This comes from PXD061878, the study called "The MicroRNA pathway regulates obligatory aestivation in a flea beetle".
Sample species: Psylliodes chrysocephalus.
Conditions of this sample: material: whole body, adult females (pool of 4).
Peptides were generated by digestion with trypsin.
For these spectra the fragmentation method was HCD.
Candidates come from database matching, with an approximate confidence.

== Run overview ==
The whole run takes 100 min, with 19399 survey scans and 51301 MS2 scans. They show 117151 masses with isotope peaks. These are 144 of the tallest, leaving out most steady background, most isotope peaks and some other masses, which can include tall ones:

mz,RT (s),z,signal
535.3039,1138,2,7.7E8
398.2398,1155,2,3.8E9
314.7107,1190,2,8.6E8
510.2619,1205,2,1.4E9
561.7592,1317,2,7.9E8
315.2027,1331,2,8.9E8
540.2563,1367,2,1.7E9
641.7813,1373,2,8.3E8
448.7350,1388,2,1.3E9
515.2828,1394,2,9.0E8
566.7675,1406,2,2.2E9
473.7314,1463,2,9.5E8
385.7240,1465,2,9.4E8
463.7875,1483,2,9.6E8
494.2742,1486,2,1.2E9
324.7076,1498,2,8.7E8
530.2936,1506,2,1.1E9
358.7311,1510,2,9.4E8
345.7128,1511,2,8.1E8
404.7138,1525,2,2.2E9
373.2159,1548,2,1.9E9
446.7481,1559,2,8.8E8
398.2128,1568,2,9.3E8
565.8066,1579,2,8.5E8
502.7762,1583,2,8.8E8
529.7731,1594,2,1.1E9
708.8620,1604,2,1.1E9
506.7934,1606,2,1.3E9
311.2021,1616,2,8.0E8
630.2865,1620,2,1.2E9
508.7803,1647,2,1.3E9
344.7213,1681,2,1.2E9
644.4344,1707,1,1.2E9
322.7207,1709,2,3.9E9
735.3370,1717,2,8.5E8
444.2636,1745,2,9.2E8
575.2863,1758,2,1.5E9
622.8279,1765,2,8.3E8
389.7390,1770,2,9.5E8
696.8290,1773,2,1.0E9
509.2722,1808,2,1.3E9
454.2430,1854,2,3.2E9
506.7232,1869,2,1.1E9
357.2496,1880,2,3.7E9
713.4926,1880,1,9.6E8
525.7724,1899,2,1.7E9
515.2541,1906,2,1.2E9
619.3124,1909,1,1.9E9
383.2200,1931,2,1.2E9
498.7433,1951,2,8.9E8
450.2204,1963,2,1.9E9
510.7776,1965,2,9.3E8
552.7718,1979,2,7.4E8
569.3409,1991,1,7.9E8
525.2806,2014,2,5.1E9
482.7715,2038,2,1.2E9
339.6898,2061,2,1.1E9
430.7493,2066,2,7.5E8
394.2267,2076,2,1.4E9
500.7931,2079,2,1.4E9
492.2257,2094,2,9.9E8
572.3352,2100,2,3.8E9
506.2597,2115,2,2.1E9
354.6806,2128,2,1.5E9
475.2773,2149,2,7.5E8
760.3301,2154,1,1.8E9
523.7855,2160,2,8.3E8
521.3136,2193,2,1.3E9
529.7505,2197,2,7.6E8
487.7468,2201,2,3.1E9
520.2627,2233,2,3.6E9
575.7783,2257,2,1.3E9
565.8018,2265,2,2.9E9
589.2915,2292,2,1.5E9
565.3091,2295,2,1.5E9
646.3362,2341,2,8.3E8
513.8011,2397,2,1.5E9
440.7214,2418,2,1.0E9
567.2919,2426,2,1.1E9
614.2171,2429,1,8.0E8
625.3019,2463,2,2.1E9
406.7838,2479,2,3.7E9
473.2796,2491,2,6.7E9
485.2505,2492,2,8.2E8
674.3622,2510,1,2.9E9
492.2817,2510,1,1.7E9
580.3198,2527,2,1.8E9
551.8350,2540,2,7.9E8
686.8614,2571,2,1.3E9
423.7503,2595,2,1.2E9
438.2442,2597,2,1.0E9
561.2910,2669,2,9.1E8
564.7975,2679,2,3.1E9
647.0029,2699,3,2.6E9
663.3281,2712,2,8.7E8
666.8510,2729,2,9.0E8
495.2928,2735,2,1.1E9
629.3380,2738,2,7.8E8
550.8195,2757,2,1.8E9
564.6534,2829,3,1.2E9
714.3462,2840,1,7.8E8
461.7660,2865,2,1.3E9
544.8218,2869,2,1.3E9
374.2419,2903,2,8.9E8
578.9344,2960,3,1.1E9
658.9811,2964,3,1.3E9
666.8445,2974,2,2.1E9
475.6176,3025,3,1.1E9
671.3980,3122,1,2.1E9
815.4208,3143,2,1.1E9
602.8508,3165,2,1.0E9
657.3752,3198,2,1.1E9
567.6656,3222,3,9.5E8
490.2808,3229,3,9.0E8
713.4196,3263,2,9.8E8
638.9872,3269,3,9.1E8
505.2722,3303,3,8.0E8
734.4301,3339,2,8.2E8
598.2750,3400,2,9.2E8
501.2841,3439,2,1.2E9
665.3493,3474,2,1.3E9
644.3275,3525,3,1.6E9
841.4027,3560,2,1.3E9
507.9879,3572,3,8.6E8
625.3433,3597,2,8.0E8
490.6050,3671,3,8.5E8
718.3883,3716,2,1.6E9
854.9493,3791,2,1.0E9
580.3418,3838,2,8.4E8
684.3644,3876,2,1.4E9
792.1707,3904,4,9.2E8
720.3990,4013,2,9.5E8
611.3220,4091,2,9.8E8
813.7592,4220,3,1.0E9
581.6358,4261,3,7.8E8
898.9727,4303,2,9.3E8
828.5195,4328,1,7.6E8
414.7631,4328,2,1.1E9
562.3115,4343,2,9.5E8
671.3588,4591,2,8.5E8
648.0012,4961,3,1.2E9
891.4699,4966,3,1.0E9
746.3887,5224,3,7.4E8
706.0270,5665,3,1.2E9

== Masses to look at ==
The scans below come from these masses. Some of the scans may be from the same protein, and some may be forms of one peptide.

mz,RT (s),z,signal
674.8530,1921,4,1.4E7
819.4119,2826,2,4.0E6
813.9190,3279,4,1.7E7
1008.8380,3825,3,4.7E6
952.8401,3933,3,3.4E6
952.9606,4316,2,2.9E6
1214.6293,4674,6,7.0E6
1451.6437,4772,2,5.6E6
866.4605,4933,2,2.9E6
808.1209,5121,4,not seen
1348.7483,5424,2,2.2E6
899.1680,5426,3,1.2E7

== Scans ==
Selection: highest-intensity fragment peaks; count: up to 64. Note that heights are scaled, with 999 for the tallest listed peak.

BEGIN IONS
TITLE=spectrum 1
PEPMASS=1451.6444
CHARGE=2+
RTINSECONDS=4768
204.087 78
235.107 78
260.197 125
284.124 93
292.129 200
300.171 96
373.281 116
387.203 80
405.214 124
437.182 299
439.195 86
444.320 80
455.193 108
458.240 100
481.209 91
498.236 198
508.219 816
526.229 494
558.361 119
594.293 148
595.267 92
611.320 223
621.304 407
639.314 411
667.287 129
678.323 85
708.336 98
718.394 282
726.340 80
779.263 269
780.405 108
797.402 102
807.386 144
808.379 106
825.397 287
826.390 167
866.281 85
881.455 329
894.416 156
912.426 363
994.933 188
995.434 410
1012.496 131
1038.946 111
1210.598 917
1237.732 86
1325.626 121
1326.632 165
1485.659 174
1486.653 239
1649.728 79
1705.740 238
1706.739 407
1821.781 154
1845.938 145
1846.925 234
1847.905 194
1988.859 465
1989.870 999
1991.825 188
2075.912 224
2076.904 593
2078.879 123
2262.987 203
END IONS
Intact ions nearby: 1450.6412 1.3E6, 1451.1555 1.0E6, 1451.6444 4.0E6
Putative peptide: unassigned
Seems to contain ions of: SFYGALWSPADGYC[+57.0215]DPTMYC[+57.0215]NALIK, charge 2, m/z 1450.64; its peaks: b2 235.107, y2 260.197, y3 373.281, y4 444.320, b4 455.193, b5 526.229, y5 558.361, b6 639.314, y6 718.394, b7 825.397, y7 881.455, b8 912.426, y8 1012.496, y10 1210.598, y11 1325.626, y12 1485.659, y14 1705.740, y17 1988.859

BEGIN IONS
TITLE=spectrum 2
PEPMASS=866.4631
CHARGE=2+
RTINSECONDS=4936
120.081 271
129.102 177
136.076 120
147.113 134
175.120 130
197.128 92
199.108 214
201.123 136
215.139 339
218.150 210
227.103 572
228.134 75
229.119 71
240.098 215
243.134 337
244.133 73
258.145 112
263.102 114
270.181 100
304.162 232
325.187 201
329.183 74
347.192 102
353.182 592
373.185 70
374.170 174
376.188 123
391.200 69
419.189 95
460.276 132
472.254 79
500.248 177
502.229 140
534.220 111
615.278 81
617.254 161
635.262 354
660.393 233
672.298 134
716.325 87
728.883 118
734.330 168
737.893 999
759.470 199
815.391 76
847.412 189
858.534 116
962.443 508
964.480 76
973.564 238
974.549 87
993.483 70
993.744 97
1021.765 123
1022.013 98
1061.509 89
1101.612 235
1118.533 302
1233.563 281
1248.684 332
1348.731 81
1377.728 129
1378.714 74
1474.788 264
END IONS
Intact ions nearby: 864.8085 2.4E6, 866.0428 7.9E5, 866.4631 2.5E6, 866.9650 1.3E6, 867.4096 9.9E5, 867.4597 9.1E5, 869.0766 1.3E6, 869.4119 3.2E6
Putative peptide: SGLPEFQDVVSLLEAK
Certainty: confident, 99%
Source protein: Nuclear pore protein (PSYICH_LOCUS10966, A0A9P0D7K7)
Fragment ions: y1 147.113, y2 218.150, y3 347.192, y4 460.276, y6 660.393, y7 759.470, y8 858.534, y9 973.564, y10 1101.612, y11 1248.684, y12 1377.728, y13 1474.788, y13^2 737.893, b3 258.145, y1-H2O 129.102, y2-NH3 201.123, y3-H2O 329.183, y13-H2O^2 728.883, internal-PEF 374.170, internal-PEFQ 502.229, internal-PEFQD 617.254, internal-PEFQDV 716.325, imm F 120.081

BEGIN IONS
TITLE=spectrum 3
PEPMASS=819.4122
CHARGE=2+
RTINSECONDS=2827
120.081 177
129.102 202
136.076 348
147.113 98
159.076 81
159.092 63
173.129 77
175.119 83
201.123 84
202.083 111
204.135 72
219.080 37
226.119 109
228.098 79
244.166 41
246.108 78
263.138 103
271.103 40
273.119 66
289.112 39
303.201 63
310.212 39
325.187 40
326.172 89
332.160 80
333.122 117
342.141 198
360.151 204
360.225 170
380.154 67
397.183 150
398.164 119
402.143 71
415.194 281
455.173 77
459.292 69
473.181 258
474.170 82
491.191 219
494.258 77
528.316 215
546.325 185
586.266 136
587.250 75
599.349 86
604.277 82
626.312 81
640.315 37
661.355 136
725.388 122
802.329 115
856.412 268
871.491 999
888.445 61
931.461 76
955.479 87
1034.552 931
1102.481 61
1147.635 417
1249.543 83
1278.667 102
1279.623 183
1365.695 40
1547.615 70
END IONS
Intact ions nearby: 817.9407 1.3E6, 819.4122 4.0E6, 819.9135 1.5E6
Putative peptide: ASNSMIYPIDSVNVK
Certainty: confident, 99%
Source protein: Metallo-beta-lactamase domain-containing protein 1 (PSYICH_LOCUS14665, A0A9P0D978)
Fragment ions: y1 147.113, y3 360.225, y4 459.292, y5 546.325, y6 661.355, y8 871.491, y9 1034.552, y10 1147.635, y11 1278.667, b2 159.076, b3 273.119, b4 360.151, b5 491.191, b6 604.277, y1-H2O 129.102, y5-H2O 528.316, b4-H2O 342.141, b5-H2O 473.181, b5-NH3 474.170, b6-H2O 586.266, b6-NH3 587.250, internal-SN 202.083, internal-SM 219.080, internal-SNS-H2O 271.103, internal-SNS 289.112, internal-PID 326.172, internal-NSM 333.122, internal-PIDSVN 626.312, imm Y 136.076

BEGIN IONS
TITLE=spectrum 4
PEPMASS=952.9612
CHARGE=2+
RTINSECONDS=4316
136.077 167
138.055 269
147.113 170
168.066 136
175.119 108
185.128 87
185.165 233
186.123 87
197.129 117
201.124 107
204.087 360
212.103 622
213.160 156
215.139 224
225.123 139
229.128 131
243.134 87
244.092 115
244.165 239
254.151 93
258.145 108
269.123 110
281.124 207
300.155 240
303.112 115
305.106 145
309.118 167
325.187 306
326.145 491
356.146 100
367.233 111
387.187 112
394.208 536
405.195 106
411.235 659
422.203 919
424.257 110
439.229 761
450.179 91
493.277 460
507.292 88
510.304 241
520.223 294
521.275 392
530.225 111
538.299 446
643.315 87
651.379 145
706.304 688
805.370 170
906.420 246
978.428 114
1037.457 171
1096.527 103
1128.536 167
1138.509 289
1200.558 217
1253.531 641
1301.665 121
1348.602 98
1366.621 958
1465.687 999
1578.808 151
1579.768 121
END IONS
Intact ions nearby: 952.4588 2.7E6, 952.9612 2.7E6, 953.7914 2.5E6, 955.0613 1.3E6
Putative peptide: GGPNIVIDTMTVWDEEK with an M+1 precursor
Certainty: confident, 99%
Source protein: Metallo-beta-lactamase domain-containing protein 1 (PSYICH_LOCUS14665, A0A9P0D978)
Fragment ions: y1 147.113, y3 405.195, y4 520.223, y5 706.304, y6 805.370, y7 906.420, y8 1037.457, y9 1138.509, y10 1253.531, y11 1366.621, y12 1465.687, b3 212.103, b4 326.145, b5 439.229, b6 538.299, b7 651.379, y2-H2O 258.145, y3-H2O 387.187, y11-H2O 1348.602, b4-NH3 309.118, b5-NH3 422.203, b6-NH3 521.275, a5 411.235, a6 510.304, internal-IV-CO 185.165, internal-TV 201.124, internal-IV 213.160, internal-GPN 269.123, internal-PNI 325.187, internal-PNIV 424.257, internal-VWDE 530.225

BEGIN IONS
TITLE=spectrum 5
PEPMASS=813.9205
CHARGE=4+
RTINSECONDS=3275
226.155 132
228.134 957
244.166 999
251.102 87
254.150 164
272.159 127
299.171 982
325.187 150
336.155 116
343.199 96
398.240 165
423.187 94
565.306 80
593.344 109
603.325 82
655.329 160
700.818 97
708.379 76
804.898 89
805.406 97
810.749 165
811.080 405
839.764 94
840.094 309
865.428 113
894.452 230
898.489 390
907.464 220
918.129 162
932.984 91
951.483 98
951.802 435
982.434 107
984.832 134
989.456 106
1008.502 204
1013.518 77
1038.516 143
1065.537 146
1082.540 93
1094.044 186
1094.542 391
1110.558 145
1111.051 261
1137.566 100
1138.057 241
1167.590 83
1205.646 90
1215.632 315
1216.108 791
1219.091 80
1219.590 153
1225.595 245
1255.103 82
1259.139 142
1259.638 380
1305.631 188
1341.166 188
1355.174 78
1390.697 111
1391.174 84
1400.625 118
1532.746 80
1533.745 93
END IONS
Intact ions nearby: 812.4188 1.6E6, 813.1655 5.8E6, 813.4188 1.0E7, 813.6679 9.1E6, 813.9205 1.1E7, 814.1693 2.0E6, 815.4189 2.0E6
Putative peptide: NIAVTAYSPLGSPDRPWAKPDDPVLTEDPK with an M+3 precursor
Certainty: probable, 90%
Source protein: NADP-dependent oxidoreductase domain-containing protein (PSYICH_LOCUS1266, A0A9P0CCY1)
Fragment ions: y2 244.166, y8 898.489, y9 1013.518, y11 1225.595, y18^2 1038.516, y20^2 1110.558, y22^2 1215.632, y22^3 810.749, y23^2 1259.139, y23^3 839.764, y26^3 951.483, b2 228.134, b3 299.171, b4 398.240, y2-H2O 226.155, b22-H2O^2 1167.590, b23-H2O^2 1216.108, internal-YS 251.102, internal-AVT-H2O 254.150, internal-AVT 272.159, internal-TAY 336.155, internal-AVTA 343.199, internal-TAYS 423.187, internal-PVLTED 655.329, y22^3 M+1 811.080, y23^3 M+1 840.094, y20^2 M+1 1111.051, y23^2 M+1 1259.638

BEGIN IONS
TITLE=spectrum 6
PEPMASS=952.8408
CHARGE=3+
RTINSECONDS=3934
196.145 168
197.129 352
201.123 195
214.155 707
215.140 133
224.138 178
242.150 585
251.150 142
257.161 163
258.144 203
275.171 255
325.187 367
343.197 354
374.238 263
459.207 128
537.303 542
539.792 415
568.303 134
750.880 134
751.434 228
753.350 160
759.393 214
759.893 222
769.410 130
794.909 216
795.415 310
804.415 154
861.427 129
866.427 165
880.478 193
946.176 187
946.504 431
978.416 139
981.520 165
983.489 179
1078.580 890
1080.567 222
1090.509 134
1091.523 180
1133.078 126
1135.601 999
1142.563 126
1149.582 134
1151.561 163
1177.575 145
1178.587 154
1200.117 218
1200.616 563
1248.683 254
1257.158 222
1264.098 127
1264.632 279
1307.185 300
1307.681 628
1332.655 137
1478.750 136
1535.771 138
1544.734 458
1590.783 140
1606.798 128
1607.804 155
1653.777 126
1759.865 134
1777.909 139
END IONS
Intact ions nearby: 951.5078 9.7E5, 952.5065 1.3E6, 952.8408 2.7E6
Putative peptide: QLTITFDRPTFASGALGPTETIYVQK with an M+2 precursor
Certainty: confident, 99%
Source protein: Nuclear pore protein (PSYICH_LOCUS10966, A0A9P0D7K7)
Fragment ions: y2 275.171, y3 374.238, y4 537.303, y6 751.434, y7 880.478, y8 981.520, y9 1078.580, y9^2 539.792, y10 1135.601, y10^2 568.303, y11 1248.683, y21^2 1149.582, y22^2 1200.117, y24^2 1307.185, b2 242.150, b3 343.197, b13 1478.750, b14 1535.771, y2-H2O 257.161, y2-NH3 258.144, b2-H2O 224.138, b3-H2O 325.187, b14-H2O^2 759.393, b14-NH3^2 759.893, b15-H2O^2 794.909, a2 214.155, prec-H2O^3 946.176, prec-NH3^3 946.504, internal-LT-H2O 197.129, internal-LT 215.140, b15-H2O^2 M+1 795.415, y22^2 M+1 1200.616, y24^2 M+1 1307.681

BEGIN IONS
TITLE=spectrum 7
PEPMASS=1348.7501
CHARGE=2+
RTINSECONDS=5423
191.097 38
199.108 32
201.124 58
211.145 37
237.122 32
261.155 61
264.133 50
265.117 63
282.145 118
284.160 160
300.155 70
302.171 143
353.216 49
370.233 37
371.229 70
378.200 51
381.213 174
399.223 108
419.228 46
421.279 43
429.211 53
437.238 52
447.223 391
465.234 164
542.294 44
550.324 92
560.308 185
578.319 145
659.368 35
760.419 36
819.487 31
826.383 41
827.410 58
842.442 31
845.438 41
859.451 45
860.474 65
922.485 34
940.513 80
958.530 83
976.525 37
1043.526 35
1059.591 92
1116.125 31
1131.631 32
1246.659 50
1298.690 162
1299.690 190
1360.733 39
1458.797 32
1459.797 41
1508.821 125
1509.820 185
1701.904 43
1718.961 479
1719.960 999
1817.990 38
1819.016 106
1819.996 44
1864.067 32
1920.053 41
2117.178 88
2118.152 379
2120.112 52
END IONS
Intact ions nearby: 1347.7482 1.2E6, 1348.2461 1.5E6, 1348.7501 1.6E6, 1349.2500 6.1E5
Putative peptide: SLTYLPTTVPLPIPEEELLDLVN[+0.9840]K with an M+1 precursor
Certainty: possible, 60%
Other possibilities: SLTYLPTTVPLPIPEEELLDLVNK with an M+2 precursor (unlikely, 30%)
Source protein: Glutathione synthetase (PSYICH_LOCUS8797, A0A9P0CU74)
Fragment ions (first sequence): y11 1299.690, y13 1509.820, y15 1719.960, y15^2 860.474, y16 1819.016, y17 1920.053, y19 2118.152, y19^2 1059.591, y20^2 1116.125, b2 201.124, b3 302.171, b4 465.234, b5 578.319, b9 976.525, y15-H2O 1701.904, b3-H2O 284.160, b4-H2O 447.223, b5-H2O 560.308, b8-H2O 859.451, b9-H2O 958.530, a4 437.238, a5 550.324, internal-PT 199.108, internal-LP 211.145, internal-TY-CO 237.122, internal-TY 265.117, internal-PTT-H2O 282.145, internal-PTT 300.155, internal-LTY 378.200, internal-PTTV 399.223, internal-PLPI 421.279

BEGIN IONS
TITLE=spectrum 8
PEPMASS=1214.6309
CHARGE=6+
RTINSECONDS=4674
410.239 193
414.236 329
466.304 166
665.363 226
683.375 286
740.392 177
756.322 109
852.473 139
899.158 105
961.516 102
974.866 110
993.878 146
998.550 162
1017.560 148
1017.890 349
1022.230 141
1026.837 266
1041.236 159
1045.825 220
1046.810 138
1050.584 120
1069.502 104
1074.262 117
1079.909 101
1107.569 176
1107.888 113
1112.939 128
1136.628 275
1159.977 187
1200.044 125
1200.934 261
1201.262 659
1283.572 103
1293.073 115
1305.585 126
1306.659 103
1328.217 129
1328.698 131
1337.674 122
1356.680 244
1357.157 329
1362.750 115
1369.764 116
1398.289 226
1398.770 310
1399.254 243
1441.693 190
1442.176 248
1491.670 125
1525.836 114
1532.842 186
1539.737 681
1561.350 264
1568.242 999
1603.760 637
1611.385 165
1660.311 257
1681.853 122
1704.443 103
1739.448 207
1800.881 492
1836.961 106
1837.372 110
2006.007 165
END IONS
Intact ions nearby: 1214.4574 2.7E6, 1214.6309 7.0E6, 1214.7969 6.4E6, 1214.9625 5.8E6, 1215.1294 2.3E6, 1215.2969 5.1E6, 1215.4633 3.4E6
Putative peptide: no reliable match

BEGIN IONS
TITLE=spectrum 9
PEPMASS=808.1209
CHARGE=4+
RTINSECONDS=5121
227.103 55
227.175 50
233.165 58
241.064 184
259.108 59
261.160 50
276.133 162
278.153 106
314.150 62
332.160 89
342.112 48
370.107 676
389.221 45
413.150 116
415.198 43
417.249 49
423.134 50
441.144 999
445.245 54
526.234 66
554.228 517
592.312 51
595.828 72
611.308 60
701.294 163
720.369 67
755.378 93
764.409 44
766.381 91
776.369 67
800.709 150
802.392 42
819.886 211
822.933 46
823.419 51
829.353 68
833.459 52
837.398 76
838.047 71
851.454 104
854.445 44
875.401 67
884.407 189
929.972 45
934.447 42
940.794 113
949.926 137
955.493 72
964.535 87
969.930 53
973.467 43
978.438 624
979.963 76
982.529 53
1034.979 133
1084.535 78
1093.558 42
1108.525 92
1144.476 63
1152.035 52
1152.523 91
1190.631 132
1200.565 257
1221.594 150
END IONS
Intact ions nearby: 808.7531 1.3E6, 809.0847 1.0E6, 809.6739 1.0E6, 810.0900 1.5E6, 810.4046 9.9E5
Putative peptide: unknown

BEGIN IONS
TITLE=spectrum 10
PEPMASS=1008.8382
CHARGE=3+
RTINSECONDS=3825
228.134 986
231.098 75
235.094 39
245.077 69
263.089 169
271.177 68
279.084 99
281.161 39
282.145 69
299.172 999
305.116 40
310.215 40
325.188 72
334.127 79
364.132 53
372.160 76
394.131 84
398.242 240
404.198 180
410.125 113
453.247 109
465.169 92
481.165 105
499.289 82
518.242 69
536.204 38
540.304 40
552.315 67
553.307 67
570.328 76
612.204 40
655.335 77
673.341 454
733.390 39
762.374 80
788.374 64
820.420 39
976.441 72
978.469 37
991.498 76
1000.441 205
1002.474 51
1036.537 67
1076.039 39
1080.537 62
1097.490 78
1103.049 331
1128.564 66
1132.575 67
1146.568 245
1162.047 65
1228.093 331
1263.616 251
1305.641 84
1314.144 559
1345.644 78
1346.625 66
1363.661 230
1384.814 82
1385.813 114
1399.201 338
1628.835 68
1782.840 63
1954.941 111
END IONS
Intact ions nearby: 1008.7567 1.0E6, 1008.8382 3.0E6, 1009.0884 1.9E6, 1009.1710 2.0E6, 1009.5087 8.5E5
Putative peptide: NIAVTAYSPLGSPDRPWAKPDDPVLTED
Certainty: probable, 90%
Source protein: NADP-dependent oxidoreductase domain-containing protein (PSYICH_LOCUS1266, A0A9P0CCY1)
Fragment ions: y2 263.089, y3 364.132, y6 673.341, y7 788.374, y9 1000.441, y10 1128.564, y20^2 1103.049, y21^2 1146.568, y22^2 1228.093, y23^2 1263.616, y24^2 1314.144, y25^2 1363.661, y26^2 1399.201, b2 228.134, b3 299.172, b4 398.242, b5 499.289, b6 570.328, b7 733.390, b8 820.420, y2-H2O 245.077, y6-H2O 655.335, y24-NH3^2 1305.641, b3-H2O 281.161, b3-NH3 282.145, b6-H2O 552.315, b6-NH3 553.307, a3 271.177, internal-TE 231.098, internal-PVL 310.215, internal-PVLTE 540.304

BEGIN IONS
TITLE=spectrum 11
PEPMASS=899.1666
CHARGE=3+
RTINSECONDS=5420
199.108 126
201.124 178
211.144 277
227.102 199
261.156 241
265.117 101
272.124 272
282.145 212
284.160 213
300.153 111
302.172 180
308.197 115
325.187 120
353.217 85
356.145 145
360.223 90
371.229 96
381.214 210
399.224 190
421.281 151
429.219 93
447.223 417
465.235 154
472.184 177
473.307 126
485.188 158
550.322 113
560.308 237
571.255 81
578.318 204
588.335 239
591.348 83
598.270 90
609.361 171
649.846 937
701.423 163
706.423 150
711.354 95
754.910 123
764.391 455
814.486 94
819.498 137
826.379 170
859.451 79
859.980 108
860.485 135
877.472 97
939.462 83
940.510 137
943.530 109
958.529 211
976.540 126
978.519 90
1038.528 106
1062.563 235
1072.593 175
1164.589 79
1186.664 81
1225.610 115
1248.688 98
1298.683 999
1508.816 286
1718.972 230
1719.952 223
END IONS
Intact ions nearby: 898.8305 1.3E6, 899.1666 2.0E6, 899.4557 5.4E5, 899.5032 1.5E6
Putative peptide: SLTYLPTTVPLPIPEEELLDLVNK with an M+1 precursor
Certainty: confident, 99%
Source protein: Glutathione synthetase (PSYICH_LOCUS8797, A0A9P0CU74)
Fragment ions: y2 261.156, y3 360.223, y4 473.307, y5 588.335, y6 701.423, y8 943.530, y9 1072.593, y11 1298.683, y11^2 649.846, y13 1508.816, y13^2 754.910, y15 1718.972, y15^2 859.980, b2 201.124, b3 302.172, b4 465.235, b5 578.318, b8 877.472, b9 976.540, b11 1186.664, b3-H2O 284.160, b4-H2O 447.223, b5-H2O 560.308, b8-H2O 859.451, b9-H2O 958.529, a5 550.322, internal-PT 199.108, internal-LP 211.144, internal-PE 227.102, internal-TY 265.117, internal-PLP 308.197, internal-PEE 356.145, internal-PTTV 399.224, internal-PLPI 421.281, internal-PEEE 485.188, internal-PEEEL 598.270, internal-PTTVPL 609.361, internal-PEEELL 711.354, y15^2 M+1 860.485

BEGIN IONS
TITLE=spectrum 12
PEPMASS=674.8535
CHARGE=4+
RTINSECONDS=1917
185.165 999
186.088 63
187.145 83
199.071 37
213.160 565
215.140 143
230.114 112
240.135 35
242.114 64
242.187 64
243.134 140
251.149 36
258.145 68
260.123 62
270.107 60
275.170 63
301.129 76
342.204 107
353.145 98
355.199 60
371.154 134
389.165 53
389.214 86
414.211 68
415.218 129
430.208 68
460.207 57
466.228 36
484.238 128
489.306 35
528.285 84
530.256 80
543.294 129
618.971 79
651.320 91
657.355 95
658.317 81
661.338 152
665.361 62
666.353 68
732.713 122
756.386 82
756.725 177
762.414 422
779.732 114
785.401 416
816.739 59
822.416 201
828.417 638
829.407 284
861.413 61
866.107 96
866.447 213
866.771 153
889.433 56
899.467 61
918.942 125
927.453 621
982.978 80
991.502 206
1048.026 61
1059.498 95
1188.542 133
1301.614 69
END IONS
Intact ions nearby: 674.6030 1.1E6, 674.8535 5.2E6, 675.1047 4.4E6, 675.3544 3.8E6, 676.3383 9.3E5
Putative peptide: VLESATIKPVNNQIEC[+57.0215]HPYLNQK with an M+1 precursor
Certainty: confident, 99%
Source protein: NADP-dependent oxidoreductase domain-containing protein (PSYICH_LOCUS1266, A0A9P0CCY1)
Fragment ions: y2 275.170, y3 389.214, y5 665.361, y6 762.414, y7 899.467, y8 1059.498, y8^2 530.256, y9 1188.542, y10 1301.614, y10^2 651.320, y13^2 829.407, y15^2 927.453, y16^2 991.502, y16^3 661.338, y17^2 1048.026, y18^3 732.713, y19^3 756.386, y20^3 785.401, y21^3 828.417, y22^3 866.107, b2 213.160, b3 342.204, y2-NH3 258.145, y15-NH3^2 918.942, y16-NH3^2 982.978, a2 185.165, internal-TI-CO 187.145, internal-TI 215.140, internal-SAT-H2O 242.114, internal-IK 242.187, internal-LE 243.134, internal-SAT 260.123, internal-ESAT 389.165, internal-PVNNQI 666.353, y19^3 M+1 756.725, y22^3 M+1 866.447

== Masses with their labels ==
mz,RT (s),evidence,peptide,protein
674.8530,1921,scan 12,VLESATIKPVNNQIEC[+57.0215]HPYLNQK with an M+1 precursor,NADP-dependent oxidoreductase domain-containing protein (A0A9P0CCY1)
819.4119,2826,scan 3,ASNSMIYPIDSVNVK,Metallo-beta-lactamase domain-containing protein 1 (A0A9P0D978)
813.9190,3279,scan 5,NIAVTAYSPLGSPDRPWAKPDDPVLTEDPK with an M+3 precursor,NADP-dependent oxidoreductase domain-containing protein (A0A9P0CCY1)
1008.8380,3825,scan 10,NIAVTAYSPLGSPDRPWAKPDDPVLTED,NADP-dependent oxidoreductase domain-containing protein (A0A9P0CCY1)
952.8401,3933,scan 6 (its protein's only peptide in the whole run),QLTITFDRPTFASGALGPTETIYVQK with an M+2 precursor,Nuclear pore protein (A0A9P0D7K7) (rests on one peptide)
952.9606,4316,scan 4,GGPNIVIDTMTVWDEEK with an M+1 precursor,Metallo-beta-lactamase domain-containing protein 1 (A0A9P0D978)
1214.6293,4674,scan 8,no label,-
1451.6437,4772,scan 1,no label,-
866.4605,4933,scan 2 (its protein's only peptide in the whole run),SGLPEFQDVVSLLEAK,Nuclear pore protein (A0A9P0D7K7) (rests on one peptide)
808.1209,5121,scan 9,no label,-
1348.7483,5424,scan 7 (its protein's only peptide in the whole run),SLTYLPTTVPLPIPEEELLDLVN[+0.9840]K with an M+1 precursor (uncertain),Glutathione synthetase (A0A9P0CU74) (rests on one peptide)
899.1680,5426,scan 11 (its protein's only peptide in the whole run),SLTYLPTTVPLPIPEEELLDLVNK with an M+1 precursor,Glutathione synthetase (A0A9P0CU74) (rests on one peptide)

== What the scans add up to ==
- Scans 2 and 6: 2 peptides of Nuclear pore protein (PSYICH_LOCUS10966, A0A9P0D7K7). These scans cover residues 156-181 and 336-351 of its 812 residues.
- Scans 3 and 4: 2 peptides of Metallo-beta-lactamase domain-containing protein 1 (PSYICH_LOCUS14665, A0A9P0D978). These scans cover residues 171-185 and 210-226 of its 397 residues.
- Scans 5, 10 and 12: 3 peptides of NADP-dependent oxidoreductase domain-containing protein (PSYICH_LOCUS1266, A0A9P0CCY1). These scans cover residues 173-195 and 205-234 of its 317 residues.